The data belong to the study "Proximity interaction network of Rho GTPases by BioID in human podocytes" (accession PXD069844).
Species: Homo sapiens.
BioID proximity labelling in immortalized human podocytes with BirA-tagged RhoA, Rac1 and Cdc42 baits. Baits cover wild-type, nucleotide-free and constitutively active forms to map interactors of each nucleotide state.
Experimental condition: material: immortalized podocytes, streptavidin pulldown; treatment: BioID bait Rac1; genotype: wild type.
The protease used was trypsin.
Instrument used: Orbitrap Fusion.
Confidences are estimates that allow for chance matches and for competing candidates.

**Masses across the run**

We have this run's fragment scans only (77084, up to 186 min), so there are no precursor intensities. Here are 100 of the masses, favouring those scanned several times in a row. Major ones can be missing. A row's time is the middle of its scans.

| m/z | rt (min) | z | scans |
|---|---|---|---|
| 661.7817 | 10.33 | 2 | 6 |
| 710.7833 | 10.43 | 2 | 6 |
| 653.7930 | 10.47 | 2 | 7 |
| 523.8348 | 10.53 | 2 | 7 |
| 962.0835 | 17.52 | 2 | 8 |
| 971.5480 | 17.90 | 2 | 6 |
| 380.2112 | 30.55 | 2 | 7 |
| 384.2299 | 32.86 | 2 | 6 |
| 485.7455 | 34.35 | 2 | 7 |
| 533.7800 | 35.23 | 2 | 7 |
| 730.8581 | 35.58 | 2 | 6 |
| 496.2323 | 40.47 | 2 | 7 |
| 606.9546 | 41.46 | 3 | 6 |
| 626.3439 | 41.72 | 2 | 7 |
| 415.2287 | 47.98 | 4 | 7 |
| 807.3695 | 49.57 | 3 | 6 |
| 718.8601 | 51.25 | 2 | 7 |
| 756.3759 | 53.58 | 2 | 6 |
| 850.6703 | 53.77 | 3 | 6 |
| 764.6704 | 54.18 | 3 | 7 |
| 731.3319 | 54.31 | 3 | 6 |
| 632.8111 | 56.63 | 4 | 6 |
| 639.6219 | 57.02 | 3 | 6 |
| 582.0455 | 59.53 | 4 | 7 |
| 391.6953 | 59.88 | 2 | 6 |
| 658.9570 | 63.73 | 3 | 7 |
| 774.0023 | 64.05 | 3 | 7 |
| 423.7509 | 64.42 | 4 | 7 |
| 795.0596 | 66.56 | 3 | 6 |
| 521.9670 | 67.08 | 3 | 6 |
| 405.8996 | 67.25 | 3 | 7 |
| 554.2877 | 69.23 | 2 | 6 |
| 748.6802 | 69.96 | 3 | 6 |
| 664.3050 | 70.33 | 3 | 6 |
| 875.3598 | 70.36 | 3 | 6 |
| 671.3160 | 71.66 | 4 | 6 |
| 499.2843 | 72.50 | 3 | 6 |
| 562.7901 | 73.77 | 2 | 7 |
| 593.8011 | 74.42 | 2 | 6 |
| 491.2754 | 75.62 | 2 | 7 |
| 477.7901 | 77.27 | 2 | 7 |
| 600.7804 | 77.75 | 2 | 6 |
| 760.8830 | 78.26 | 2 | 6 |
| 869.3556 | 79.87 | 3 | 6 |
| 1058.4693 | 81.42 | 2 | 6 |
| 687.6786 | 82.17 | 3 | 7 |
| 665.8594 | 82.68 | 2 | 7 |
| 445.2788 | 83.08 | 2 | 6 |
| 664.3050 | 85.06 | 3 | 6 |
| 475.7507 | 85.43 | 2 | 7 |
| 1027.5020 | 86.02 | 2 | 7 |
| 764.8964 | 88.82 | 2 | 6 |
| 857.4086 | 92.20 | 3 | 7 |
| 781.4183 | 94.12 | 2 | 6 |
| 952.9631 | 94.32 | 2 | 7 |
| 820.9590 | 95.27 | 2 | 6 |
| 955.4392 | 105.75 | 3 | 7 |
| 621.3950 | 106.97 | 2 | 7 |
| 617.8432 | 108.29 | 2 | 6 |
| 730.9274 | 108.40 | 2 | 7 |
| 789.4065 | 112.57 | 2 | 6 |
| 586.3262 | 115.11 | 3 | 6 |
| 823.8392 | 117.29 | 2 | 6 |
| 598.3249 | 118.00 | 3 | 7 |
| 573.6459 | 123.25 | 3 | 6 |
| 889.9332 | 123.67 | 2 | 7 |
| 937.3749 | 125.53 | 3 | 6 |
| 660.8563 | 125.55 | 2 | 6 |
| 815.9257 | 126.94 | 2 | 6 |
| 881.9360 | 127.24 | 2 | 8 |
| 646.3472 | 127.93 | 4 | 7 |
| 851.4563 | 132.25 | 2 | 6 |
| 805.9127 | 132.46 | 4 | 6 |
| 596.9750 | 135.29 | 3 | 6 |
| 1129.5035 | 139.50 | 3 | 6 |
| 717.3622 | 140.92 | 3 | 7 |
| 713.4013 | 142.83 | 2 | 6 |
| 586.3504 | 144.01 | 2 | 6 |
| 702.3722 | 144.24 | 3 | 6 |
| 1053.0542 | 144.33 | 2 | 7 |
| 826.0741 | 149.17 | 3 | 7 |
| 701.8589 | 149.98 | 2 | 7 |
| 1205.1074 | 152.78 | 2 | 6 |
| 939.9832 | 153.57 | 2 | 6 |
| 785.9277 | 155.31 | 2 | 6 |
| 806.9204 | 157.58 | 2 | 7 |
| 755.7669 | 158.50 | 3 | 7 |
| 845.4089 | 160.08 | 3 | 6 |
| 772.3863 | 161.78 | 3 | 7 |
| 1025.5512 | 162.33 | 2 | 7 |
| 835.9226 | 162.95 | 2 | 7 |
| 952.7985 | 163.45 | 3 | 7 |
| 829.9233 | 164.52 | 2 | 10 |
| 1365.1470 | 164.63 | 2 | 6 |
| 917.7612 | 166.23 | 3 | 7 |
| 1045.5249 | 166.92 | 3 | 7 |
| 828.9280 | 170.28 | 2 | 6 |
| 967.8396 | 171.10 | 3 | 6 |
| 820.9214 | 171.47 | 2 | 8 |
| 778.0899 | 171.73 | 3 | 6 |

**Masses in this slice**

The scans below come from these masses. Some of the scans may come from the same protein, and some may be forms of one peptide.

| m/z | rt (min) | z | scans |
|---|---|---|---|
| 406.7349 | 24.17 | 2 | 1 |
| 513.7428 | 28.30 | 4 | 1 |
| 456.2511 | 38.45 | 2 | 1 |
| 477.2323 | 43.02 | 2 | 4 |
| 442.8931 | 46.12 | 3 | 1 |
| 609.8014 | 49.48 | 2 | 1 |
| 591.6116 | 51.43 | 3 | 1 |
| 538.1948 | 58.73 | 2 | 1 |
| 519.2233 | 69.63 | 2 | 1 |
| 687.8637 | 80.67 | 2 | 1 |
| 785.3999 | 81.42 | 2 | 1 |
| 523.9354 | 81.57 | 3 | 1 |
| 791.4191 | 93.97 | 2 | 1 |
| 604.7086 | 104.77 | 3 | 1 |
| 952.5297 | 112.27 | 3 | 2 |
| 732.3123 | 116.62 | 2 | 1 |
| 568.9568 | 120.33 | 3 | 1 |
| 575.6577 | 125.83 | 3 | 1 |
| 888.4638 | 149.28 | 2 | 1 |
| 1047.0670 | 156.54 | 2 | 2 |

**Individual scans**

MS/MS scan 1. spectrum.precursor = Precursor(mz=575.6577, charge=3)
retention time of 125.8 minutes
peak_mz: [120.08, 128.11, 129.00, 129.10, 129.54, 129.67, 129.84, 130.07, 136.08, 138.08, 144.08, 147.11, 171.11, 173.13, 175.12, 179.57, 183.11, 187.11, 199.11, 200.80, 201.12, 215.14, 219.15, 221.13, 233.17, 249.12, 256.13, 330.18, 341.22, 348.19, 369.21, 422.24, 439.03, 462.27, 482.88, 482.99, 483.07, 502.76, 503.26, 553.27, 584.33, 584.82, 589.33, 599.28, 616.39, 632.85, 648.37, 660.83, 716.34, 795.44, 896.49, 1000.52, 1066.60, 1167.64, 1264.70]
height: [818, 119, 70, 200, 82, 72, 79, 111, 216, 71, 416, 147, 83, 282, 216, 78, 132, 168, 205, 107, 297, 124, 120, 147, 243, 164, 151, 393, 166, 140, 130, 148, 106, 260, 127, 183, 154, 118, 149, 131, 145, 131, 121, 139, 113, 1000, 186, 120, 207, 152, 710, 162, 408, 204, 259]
Candidates: {"VTFLPTGITFK(cm)SVTR": 0.75, "none of these": 0.25}
Protein: Junctional adhesion molecule A (F11R, Q9Y624), if the peptide is right
Peaks accounted for: 120.08 -> immonium F, 171.11 -> internal GI, 173.13 -> a2, 175.12 -> y1, 183.11 -> b2-18, 187.11 -> internal SV, 199.11 -> internal PT, 201.12 -> b2, 215.14 -> internal IT, 221.13 -> internal TF-28, 249.12 -> internal TF, 256.13 -> internal PTG, 330.18 -> b3-18, 348.19 -> b3, 369.21 -> internal LPTG, 462.27 -> y4, 584.33 -> y10^2, 632.85 -> y11^2, 648.37 -> y5, 795.44 -> y6, 896.49 -> y7, 1066.60 -> y9, 1167.64 -> y10, 1264.70 -> y11

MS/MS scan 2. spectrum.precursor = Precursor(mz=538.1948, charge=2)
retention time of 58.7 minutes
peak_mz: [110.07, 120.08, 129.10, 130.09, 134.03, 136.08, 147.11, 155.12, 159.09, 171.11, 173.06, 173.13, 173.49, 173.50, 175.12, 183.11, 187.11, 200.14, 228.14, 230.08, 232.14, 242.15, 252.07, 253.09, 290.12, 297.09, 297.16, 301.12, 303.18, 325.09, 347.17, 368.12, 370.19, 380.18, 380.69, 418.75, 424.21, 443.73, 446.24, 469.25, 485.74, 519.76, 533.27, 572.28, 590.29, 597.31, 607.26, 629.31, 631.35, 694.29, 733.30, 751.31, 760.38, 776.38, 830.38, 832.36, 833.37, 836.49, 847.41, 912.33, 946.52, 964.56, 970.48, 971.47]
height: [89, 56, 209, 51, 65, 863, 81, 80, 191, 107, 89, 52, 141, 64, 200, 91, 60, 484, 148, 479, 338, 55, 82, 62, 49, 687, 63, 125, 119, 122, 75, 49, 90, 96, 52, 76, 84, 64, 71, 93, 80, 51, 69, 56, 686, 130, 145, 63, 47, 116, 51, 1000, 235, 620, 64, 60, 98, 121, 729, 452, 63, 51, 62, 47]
Candidates: {"YC(cm)GSC(cm)VDGR": 0.99}
Protein: CCN family member 1 (CCN1, O00622)
Peaks accounted for: 136.08 -> immonium Y, 175.12 -> y1, 232.14 -> y2, 297.09 -> a2, 325.09 -> b2, 347.17 -> y3, 446.24 -> y4, 607.26 -> y5, 694.29 -> y6, 733.30 -> y7-18, 751.31 -> y7, 912.33 -> y8
Probable second peptide in the scan: DGGAWGTEQR (2+), giving 173.06 -> b2, 230.08 -> b3, 301.12 -> b4, 303.18 -> y2, 533.27 -> y4, 590.29 -> y5, 776.38 -> y6, 847.41 -> y7

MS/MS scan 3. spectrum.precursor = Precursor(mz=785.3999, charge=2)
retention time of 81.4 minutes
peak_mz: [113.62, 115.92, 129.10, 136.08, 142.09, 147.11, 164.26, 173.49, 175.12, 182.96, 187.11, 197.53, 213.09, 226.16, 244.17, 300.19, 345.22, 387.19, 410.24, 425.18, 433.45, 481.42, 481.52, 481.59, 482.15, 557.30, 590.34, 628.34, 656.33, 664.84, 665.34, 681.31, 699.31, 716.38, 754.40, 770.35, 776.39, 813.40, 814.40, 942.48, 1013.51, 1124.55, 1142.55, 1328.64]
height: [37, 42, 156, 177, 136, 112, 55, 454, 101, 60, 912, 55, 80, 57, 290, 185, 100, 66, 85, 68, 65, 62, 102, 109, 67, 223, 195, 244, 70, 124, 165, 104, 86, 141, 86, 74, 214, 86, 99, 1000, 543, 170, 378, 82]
Candidates: {"AGLK(cm)EAPEGWQTPK": 0.75, "none of these": 0.25}
Protein: Small ribosomal subunit protein mS38 (AURKAIP1, Q9NWT8), if the peptide is right
Peaks accounted for: 129.10 -> y1-18, 147.11 -> y1, 226.16 -> y2-18, 244.17 -> y2, 300.19 -> internal LK(cm), 345.22 -> y3, 410.24 -> b4-18, 557.30 -> b5, 628.34 -> b6, 656.33 -> y11-17^2, 664.84 -> y11^2, 665.34 -> y11^2 iso1, 699.31 -> internal PEGWQT, 716.38 -> y6, 942.48 -> y8, 1013.51 -> y9, 1124.55 -> y10-18, 1142.55 -> y10, 1328.64 -> y11

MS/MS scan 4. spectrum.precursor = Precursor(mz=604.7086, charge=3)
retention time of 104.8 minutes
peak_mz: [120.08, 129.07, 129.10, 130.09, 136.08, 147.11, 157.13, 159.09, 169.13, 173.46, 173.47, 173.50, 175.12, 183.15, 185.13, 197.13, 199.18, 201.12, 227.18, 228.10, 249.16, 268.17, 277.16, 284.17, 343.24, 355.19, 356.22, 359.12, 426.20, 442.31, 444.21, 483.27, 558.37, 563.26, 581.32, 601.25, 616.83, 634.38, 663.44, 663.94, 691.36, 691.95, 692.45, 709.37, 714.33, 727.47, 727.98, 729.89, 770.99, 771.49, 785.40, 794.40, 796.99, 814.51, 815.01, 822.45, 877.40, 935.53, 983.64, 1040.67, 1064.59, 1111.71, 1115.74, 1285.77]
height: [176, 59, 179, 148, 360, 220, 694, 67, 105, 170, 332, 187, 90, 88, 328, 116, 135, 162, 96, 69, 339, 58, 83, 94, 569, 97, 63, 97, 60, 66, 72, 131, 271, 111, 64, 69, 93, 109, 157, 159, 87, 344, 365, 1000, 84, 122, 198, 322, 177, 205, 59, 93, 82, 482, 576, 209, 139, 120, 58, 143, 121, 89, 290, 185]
Candidates: {"ALSSAGPIPIRPPIVPVK": 0.99}
Protein: Protein MTSS 2 (MTSS2, Q765P7)
Peaks accounted for: 129.10 -> y1-18, 130.09 -> y1-17, 147.11 -> y1, 157.13 -> a2, 185.13 -> b2, 268.17 -> internal GPI, 343.24 -> y3, 442.31 -> y4, 558.37 -> y10^2, 663.44 -> y12^2, 663.94 -> y12^2 iso1, 691.95 -> y13^2, 692.45 -> y13^2 iso1, 727.47 -> y14^2, 727.98 -> y14^2 iso1, 770.99 -> y15^2, 771.49 -> y15^2 iso1, 814.51 -> y16^2, 815.01 -> y16^2 iso1, 1115.74 -> y10

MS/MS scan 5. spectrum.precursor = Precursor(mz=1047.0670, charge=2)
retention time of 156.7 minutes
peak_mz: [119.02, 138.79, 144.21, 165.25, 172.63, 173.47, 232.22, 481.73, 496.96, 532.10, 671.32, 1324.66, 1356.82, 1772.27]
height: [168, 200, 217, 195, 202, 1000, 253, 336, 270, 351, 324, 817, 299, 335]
Candidates: {"LIGLSATLPNYEDVATFLR": 0.60, "none of these": 0.40}
Protein: U5 small nuclear ribonucleoprotein 200 kDa helicase (SNRNP200, O75643), if the peptide is right
Peaks accounted for: 1324.66 -> y11

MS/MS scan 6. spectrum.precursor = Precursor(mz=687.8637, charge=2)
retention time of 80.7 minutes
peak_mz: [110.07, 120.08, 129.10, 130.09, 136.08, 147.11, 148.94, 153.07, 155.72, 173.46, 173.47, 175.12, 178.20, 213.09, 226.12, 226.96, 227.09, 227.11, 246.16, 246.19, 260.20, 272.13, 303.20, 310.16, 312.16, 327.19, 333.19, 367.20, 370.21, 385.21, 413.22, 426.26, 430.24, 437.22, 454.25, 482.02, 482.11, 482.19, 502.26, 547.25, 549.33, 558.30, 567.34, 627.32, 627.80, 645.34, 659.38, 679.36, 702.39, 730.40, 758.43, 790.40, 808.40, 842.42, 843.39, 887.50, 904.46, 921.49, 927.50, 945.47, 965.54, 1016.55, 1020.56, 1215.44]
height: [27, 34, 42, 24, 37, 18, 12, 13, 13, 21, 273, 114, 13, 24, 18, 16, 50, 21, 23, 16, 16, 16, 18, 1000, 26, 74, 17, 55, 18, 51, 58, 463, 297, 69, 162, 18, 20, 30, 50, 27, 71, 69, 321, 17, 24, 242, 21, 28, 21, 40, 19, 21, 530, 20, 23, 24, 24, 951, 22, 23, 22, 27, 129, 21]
Candidates: {"K(bio)VIYSQPSAR": 0.90}
Protein: Junctional adhesion molecule A (F11R, Q9Y624)
Peaks accounted for: 136.08 -> immonium Y, 175.12 -> y1, 226.12 -> internal QP, 246.16 -> y2, 327.19 -> a1, 333.19 -> y3, 413.22 -> y4-17, 426.26 -> a2, 430.24 -> y4, 437.22 -> b2-17, 454.25 -> b2, 549.33 -> b3-18, 558.30 -> y5, 567.34 -> b3, 627.32 -> y6-18, 645.34 -> y6, 730.40 -> b4, 790.40 -> y7-18, 808.40 -> y7, 904.46 -> y8-17, 921.49 -> y8, 1020.56 -> y9

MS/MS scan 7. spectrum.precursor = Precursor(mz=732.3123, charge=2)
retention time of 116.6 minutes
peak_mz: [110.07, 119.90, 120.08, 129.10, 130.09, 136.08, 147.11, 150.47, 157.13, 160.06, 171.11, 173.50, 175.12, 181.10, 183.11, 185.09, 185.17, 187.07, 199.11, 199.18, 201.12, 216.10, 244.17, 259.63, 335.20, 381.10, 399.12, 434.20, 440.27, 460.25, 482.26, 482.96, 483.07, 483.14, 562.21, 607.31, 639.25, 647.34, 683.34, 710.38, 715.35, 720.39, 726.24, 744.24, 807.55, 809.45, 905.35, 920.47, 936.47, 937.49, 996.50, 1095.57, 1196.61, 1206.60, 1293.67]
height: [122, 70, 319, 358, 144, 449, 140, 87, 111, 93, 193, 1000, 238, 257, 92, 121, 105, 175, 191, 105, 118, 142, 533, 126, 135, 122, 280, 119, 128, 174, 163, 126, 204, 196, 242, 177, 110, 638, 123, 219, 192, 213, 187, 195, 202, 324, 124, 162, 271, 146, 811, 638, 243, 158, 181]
Candidates: {"(pyro)-QDDGEDTLFSEPK": 0.99}
Protein: Uncharacterized protein C1orf198 (C1orf198, Q9H425)
Peaks accounted for: 120.08 -> immonium F, 129.10 -> y1-18, 130.09 -> y1-17, 147.11 -> y1, 244.17 -> y2, 381.10 -> b4-18, 399.12 -> b4, 460.25 -> y4, 607.31 -> y5, 720.39 -> y6, 726.24 -> b7-18, 744.24 -> b7, 936.47 -> y8

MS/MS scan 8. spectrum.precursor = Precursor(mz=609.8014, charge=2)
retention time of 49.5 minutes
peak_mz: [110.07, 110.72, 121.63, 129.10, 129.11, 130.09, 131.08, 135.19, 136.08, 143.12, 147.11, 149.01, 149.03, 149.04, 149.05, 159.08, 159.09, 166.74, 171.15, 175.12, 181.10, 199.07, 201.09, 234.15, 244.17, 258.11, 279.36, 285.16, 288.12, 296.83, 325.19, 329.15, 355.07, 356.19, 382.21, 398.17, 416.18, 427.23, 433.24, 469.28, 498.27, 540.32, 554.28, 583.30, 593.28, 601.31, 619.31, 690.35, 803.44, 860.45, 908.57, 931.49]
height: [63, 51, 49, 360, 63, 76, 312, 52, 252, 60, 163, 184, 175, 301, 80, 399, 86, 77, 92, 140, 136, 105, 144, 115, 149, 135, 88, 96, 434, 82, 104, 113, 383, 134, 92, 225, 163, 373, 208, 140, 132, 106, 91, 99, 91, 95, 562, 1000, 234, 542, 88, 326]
Candidates: {"SAEAGIAGEAQSK": 0.99}
Protein: ATP-dependent RNA helicase DHX29 (DHX29, Q7Z478)
Peaks accounted for: 129.10 -> y1-18, 130.09 -> y1-17, 131.08 -> a2, 147.11 -> y1, 159.08 -> b2, 201.09 -> internal AE, 234.15 -> y2, 258.11 -> internal EAG, 288.12 -> b3, 329.15 -> internal EAQ, 398.17 -> b5-18, 416.18 -> b5, 433.24 -> y4, 619.31 -> y6, 690.35 -> y7, 803.44 -> y8, 860.45 -> y9, 931.49 -> y10

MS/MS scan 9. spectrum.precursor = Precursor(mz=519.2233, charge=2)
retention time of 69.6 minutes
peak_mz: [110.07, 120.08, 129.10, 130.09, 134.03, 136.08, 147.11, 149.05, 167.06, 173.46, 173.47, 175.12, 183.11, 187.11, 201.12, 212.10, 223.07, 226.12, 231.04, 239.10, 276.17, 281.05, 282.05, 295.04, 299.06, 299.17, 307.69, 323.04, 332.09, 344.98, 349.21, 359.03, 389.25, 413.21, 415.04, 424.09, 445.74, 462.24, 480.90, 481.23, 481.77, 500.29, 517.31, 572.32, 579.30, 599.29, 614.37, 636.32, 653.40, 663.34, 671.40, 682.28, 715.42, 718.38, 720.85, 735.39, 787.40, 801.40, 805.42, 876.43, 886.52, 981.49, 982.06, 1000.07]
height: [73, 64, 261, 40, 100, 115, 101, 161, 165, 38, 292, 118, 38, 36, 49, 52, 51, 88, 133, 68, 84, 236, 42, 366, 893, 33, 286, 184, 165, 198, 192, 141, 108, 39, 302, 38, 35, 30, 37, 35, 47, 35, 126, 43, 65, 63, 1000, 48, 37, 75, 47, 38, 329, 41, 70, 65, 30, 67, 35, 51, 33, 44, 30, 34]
Candidates: {"C(cm)C(cm)TPQLTR": 0.99}
Protein: CCN family member 1 (CCN1, O00622)
Peaks accounted for: 134.03 -> a1, 175.12 -> y1, 276.17 -> y2, 295.04 -> a2, 299.17 -> y5-17^2, 307.69 -> y5^2, 323.04 -> b2, 349.21 -> y6-18^2, 389.25 -> y3, 424.09 -> b3, 500.29 -> y4-17, 517.31 -> y4, 614.37 -> y5, 715.42 -> y6, 876.43 -> y7

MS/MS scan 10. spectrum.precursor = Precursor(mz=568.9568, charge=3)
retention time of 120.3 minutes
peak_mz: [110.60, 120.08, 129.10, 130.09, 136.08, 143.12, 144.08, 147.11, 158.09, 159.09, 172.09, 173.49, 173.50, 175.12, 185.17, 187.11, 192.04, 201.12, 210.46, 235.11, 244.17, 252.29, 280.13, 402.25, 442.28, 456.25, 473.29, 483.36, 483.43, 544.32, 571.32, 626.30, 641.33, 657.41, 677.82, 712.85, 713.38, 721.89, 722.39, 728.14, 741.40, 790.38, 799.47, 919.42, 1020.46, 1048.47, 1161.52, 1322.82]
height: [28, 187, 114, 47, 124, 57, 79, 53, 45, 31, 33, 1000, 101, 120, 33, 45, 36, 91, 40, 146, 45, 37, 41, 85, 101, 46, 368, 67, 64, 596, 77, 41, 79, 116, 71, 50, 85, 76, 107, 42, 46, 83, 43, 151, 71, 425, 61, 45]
Candidates: {"DFLREEEEIAAQVR": 0.99}
Protein: HMG domain-containing protein 4 (HMGXB4, Q9UGU5)
Peaks accounted for: 120.08 -> immonium F, 158.09 -> y1-17, 175.12 -> y1, 235.11 -> a2, 402.25 -> y3, 473.29 -> y4, 544.32 -> y5, 657.41 -> y6, 713.38 -> y12-17^2, 721.89 -> y12^2, 722.39 -> y12^2 iso1, 790.38 -> b6, 919.42 -> b7, 1020.46 -> a8, 1048.47 -> b8

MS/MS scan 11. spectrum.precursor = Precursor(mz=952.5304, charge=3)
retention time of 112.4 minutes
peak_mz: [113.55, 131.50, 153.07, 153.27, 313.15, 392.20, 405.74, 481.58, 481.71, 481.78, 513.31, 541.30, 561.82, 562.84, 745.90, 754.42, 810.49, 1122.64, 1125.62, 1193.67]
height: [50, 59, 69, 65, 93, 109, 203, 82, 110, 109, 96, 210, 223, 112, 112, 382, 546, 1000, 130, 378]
Candidates: {"RPASTAGLPTAGLPTATGLPSGAPPGVATIR": 0.60, "none of these": 0.40}
Protein: Protein MTSS 2 (MTSS2, Q765P7), if the peptide is right
Peaks accounted for: 313.15 -> internal PSGA, 405.74 -> y8^2, 541.30 -> internal PTATGL, 561.82 -> y12^2, 810.49 -> y8, 1122.64 -> y12, 1193.67 -> b13

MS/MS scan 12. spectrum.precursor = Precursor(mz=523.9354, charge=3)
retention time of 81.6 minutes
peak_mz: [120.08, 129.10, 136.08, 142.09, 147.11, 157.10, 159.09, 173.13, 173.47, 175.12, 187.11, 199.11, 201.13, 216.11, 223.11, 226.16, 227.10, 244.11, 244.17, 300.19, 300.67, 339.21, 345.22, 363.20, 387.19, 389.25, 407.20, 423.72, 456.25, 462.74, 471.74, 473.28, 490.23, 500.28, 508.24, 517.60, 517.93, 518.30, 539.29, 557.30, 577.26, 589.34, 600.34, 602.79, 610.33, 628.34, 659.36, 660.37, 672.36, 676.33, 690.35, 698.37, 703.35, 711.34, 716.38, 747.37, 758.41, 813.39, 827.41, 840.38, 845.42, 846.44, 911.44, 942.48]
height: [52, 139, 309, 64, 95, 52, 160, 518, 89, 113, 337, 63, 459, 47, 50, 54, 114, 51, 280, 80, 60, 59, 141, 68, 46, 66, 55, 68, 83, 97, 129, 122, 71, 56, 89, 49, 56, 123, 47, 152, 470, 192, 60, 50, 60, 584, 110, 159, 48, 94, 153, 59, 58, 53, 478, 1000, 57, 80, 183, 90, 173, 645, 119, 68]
Candidates: {"AGLK(cm)EAPEGWQTPK": 0.70, "none of these": 0.30}
Protein: Small ribosomal subunit protein mS38 (AURKAIP1, Q9NWT8), if the peptide is right
Peaks accounted for: 129.10 -> y1-18, 147.11 -> y1, 159.09 -> immonium W, 226.16 -> y2-18, 244.17 -> y2, 345.22 -> y3, 363.20 -> b7^2, 387.19 -> internal K(cm)EA, 456.25 -> y4-17, 462.74 -> y8-18^2, 471.74 -> y8^2, 473.28 -> y4, 517.93 -> parent-18^3, 539.29 -> b5-18, 557.30 -> b5, 600.34 -> a6, 610.33 -> b6-18, 628.34 -> b6, 659.36 -> y5, 698.37 -> y6-18, 703.35 -> b13-18^2, 716.38 -> y6, 827.41 -> y7-18, 845.42 -> y7, 942.48 -> y8

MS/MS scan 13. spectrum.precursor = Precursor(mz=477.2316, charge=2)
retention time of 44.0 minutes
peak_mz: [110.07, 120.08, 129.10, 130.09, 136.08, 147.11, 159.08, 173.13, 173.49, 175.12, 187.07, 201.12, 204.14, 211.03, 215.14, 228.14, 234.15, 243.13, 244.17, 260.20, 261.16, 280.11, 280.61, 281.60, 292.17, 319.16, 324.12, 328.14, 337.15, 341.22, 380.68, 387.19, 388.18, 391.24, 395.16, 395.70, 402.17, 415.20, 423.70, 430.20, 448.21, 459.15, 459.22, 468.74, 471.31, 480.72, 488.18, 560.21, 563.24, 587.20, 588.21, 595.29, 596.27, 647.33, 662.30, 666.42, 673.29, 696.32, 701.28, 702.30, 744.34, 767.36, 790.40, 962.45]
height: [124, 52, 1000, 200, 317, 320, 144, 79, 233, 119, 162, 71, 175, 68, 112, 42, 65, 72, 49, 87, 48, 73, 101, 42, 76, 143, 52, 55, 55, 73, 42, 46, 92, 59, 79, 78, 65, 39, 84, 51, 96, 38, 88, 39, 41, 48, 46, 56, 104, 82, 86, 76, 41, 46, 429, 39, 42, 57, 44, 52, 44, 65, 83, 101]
Candidates: unassigned

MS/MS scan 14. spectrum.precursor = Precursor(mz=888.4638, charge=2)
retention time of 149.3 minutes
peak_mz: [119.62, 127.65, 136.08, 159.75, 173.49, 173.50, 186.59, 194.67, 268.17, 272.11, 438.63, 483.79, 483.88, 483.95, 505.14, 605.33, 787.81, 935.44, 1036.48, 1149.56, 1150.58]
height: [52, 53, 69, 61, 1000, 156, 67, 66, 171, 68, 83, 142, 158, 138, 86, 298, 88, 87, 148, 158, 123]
Candidates: {"LTAIDILTTC(cm)AADIQR": 0.60, "none of these": 0.40}
Protein: U5 small nuclear ribonucleoprotein 200 kDa helicase (SNRNP200, O75643), if the peptide is right
Peaks accounted for: 268.17 -> b3-18, 935.44 -> y8, 1036.48 -> y9, 1149.56 -> y10

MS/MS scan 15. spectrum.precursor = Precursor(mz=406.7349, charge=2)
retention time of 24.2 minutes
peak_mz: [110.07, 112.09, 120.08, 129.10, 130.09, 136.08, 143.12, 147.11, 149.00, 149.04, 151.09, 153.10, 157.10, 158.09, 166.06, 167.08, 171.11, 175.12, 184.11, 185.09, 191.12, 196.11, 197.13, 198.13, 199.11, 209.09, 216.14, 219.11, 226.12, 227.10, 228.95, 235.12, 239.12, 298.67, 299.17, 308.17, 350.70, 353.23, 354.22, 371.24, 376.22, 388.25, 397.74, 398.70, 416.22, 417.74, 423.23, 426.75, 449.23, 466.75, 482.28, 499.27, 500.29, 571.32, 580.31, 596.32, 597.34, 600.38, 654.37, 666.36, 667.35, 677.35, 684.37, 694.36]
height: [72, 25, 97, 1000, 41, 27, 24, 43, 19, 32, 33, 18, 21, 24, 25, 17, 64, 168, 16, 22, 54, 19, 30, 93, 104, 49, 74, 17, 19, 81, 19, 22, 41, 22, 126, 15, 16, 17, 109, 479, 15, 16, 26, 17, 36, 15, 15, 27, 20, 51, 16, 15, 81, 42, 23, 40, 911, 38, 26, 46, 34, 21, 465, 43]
Candidates: {"KSPEPVR": 0.99}
Protein: CCN family member 1 (CCN1, O00622)
Peaks accounted for: 112.09 -> immonium R-17, 157.10 -> internal SP-28, 158.09 -> y1-17, 167.08 -> internal SP-18, 175.12 -> y1, 185.09 -> internal SP, 197.13 -> internal PV, 198.13 -> b2-18, 199.11 -> b2-17, 209.09 -> internal PE-18, 216.14 -> b2, 227.10 -> internal PE, 299.17 -> y5^2, 353.23 -> y3-18, 354.22 -> y3-17, 371.24 -> y3, 397.74 -> parent-18^2, 500.29 -> y4, 580.31 -> y5-17, 597.34 -> y5, 666.36 -> y6-18, 684.37 -> y6

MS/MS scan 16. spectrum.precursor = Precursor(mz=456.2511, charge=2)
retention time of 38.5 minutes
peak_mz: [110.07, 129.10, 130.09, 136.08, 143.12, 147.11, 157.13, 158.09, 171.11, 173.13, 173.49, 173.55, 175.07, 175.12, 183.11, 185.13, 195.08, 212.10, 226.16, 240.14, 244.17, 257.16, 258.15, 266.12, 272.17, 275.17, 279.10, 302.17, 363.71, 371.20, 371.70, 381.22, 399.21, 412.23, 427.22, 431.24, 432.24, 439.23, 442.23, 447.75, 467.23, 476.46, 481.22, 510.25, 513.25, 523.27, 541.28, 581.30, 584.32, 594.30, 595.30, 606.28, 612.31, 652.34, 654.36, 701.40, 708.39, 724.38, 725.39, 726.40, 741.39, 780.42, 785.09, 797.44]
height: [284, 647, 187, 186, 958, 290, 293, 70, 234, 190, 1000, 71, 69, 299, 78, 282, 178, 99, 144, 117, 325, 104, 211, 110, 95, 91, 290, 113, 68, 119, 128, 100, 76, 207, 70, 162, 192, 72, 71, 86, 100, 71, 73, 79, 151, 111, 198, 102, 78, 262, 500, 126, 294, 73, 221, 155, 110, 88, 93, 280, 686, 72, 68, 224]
Candidates: {"GLSLEHQK": 0.99}
Protein: Protein MTSS 2 (MTSS2, Q765P7)
Peaks accounted for: 110.07 -> immonium H, 129.10 -> y1-18, 130.09 -> y1-17, 143.12 -> a2, 147.11 -> y1, 171.11 -> b2, 240.14 -> b3-18, 257.16 -> y2-18, 258.15 -> b3, 275.17 -> y2, 371.20 -> y6^2, 412.23 -> y3, 447.75 -> parent-17^2, 467.23 -> internal SLEH, 523.27 -> y4-18, 541.28 -> y4, 654.36 -> y5, 724.38 -> y6-17, 741.39 -> y6

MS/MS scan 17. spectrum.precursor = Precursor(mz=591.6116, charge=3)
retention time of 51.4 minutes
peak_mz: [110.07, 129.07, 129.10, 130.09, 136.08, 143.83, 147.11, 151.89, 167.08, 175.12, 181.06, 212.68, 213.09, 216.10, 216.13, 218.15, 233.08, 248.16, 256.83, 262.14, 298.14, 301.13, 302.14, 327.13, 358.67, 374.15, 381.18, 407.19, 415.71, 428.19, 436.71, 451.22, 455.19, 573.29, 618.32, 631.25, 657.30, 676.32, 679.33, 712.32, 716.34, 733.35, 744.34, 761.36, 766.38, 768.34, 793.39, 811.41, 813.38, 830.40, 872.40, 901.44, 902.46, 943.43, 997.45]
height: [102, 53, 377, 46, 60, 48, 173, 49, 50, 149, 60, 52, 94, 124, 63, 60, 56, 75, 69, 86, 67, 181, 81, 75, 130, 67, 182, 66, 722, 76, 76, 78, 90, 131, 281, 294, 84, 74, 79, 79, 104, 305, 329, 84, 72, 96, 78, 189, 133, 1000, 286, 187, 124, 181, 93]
Candidates: {"SQYHDLQAPDNQQTK": 0.99}
Protein: SH2 domain-containing protein 4A (SH2D4A, Q9H788)
Peaks accounted for: 110.07 -> immonium H, 129.10 -> y1-18, 130.09 -> y1-17, 136.08 -> immonium Y, 147.11 -> y1, 213.09 -> internal PD, 216.10 -> b2, 248.16 -> y2, 301.13 -> internal YH, 407.19 -> y7-17^2, 415.71 -> y7^2, 428.19 -> b7-17^2, 436.71 -> b7^2, 451.22 -> y8^2, 455.19 -> internal PDNQ, 618.32 -> y5, 631.25 -> b5, 716.34 -> a6, 733.35 -> y6, 744.34 -> b6, 813.38 -> y7-17, 830.40 -> y7, 872.40 -> b7, 901.44 -> y8, 943.43 -> b8

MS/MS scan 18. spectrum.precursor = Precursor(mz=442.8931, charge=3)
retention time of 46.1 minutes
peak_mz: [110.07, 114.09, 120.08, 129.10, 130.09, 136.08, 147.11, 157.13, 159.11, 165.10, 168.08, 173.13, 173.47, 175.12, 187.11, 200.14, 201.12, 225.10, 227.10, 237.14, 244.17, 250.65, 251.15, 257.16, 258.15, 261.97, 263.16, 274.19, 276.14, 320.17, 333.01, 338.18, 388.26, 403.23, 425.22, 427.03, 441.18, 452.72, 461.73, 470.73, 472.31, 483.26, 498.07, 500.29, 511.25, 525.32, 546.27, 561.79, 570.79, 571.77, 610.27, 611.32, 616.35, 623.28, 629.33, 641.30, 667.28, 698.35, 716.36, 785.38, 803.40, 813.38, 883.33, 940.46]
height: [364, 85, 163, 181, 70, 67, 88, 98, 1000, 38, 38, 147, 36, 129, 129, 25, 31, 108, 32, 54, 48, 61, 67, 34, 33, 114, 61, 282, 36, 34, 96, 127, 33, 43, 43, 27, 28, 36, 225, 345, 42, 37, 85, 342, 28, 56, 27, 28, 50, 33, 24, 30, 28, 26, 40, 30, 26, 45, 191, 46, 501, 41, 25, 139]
Candidates: {"SVTVHSSEPEVR": 0.99}
Protein: Junctional adhesion molecule A (F11R, Q9Y624)
Peaks accounted for: 110.07 -> immonium H, 159.11 -> a2, 173.13 -> internal VT-28, 175.12 -> y1, 187.11 -> b2, 201.12 -> internal VT, 225.10 -> internal HS, 227.10 -> internal EP, 237.14 -> internal VH, 250.65 -> y4^2, 257.16 -> y2-17, 274.19 -> y2, 320.17 -> internal TVH-18, 338.18 -> internal TVH, 403.23 -> y3, 425.22 -> internal TVHS, 441.18 -> internal HSSE, 461.73 -> y8-18^2, 470.73 -> y8^2, 483.26 -> y4-17, 500.29 -> y4, 511.25 -> y9-18^2, 561.79 -> y10-18^2, 570.79 -> y10^2, 611.32 -> b6, 629.33 -> y5, 698.35 -> b7, 716.36 -> y6, 785.38 -> y7-18, 803.40 -> y7, 940.46 -> y8

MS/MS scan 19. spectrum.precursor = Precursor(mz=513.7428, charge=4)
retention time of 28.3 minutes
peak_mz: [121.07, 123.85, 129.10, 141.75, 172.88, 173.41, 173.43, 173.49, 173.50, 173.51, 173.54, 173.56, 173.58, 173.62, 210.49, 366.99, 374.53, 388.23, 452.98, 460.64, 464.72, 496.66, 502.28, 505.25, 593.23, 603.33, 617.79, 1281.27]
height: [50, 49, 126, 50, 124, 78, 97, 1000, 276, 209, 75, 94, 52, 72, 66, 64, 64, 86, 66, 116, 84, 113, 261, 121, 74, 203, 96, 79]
Candidates: {"KPGSHTHSASEDNTTNNVR": 0.60, "none of these": 0.40}
Protein: Protein jagged-1 (JAG1, P78504), if the peptide is right
Peaks accounted for: 388.23 -> y3, 502.28 -> y4, 603.33 -> y5

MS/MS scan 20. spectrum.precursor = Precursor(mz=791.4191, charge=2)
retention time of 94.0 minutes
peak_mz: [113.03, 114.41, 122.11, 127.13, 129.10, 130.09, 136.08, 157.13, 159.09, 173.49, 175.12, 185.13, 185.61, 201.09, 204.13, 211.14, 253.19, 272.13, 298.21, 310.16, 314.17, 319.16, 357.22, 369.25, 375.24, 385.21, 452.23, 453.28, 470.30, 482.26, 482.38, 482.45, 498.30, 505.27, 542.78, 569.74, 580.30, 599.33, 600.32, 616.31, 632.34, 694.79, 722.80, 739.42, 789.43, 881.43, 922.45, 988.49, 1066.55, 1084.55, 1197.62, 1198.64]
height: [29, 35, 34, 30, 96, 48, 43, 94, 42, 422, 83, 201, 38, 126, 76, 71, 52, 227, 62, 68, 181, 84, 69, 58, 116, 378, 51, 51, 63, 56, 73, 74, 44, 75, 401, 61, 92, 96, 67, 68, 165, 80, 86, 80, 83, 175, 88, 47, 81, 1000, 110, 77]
Candidates: {"LAEALPK(bio)QSVDGK": 0.90}
Protein: Transcription factor BTF3 (BTF3, P20290)
Peaks accounted for: 129.10 -> y1-18, 130.09 -> y1-17, 157.13 -> a2, 185.13 -> b2, 201.09 -> internal AE, 204.13 -> y2, 211.14 -> internal LP, 272.13 -> internal AEA, 314.17 -> b3, 319.16 -> y3, 357.22 -> a4, 385.21 -> b4, 452.23 -> internal PK(bio), 470.30 -> a5, 498.30 -> b5, 505.27 -> y5, 542.78 -> y8^2, 599.33 -> y9^2, 632.34 -> b10^2, 881.43 -> internal PK(bio)QSVD, 1066.55 -> y8-18, 1084.55 -> y8, 1197.62 -> y9

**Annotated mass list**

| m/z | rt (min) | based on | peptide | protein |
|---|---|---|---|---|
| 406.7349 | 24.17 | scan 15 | KSPEPVR | CCN1 |
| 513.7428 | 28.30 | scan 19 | KPGSHTHSASEDNTTNNVR (uncertain) | JAG1, if the peptide is right |
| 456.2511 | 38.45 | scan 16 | GLSLEHQK | MTSS2 |
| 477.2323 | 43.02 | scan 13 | unlabelled | - |
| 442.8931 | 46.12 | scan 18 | SVTVHSSEPEVR | F11R |
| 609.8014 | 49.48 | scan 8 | SAEAGIAGEAQSK | DHX29 |
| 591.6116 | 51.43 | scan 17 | SQYHDLQAPDNQQTK | SH2D4A |
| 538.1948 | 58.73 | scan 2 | YC(cm)GSC(cm)VDGR | CCN1 |
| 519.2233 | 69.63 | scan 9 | C(cm)C(cm)TPQLTR | CCN1 |
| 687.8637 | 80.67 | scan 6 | K(bio)VIYSQPSAR | F11R |
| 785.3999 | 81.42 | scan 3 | AGLK(cm)EAPEGWQTPK (uncertain) | AURKAIP1, if the peptide is right |
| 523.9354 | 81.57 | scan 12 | AGLK(cm)EAPEGWQTPK (uncertain) | AURKAIP1, if the peptide is right |
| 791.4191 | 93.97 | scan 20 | LAEALPK(bio)QSVDGK | BTF3 |
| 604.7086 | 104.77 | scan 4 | ALSSAGPIPIRPPIVPVK | MTSS2 |
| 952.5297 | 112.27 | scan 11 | RPASTAGLPTAGLPTATGLPSGAPPGVATIR (uncertain) | MTSS2, if the peptide is right |
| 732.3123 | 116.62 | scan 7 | (pyro)-QDDGEDTLFSEPK | C1orf198 |
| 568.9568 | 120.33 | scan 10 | DFLREEEEIAAQVR | HMGXB4 |
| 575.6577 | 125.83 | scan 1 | VTFLPTGITFK(cm)SVTR (uncertain) | F11R, if the peptide is right |
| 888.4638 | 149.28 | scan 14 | LTAIDILTTC(cm)AADIQR (uncertain) | SNRNP200, if the peptide is right |
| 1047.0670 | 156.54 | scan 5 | LIGLSATLPNYEDVATFLR (uncertain) | SNRNP200, if the peptide is right |

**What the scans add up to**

- Scans 2, 9 and 15: 3 peptides of CCN family member 1 (CCN1, O00622). These scans cover residues 291-297 and 313-329 of its 381 residues.
- Scans 4 and 16: 2 peptides of Protein MTSS 2 (MTSS2, Q765P7). These scans cover residues 454-461 and 577-594 of its 747 residues. Scan 11 may belong here too.
- Scans 6 and 18: 2 peptides of Junctional adhesion molecule A (F11R, Q9Y624). These scans cover residues 28-39 and 277-286 of its 299 residues. Scan 1 may belong here too.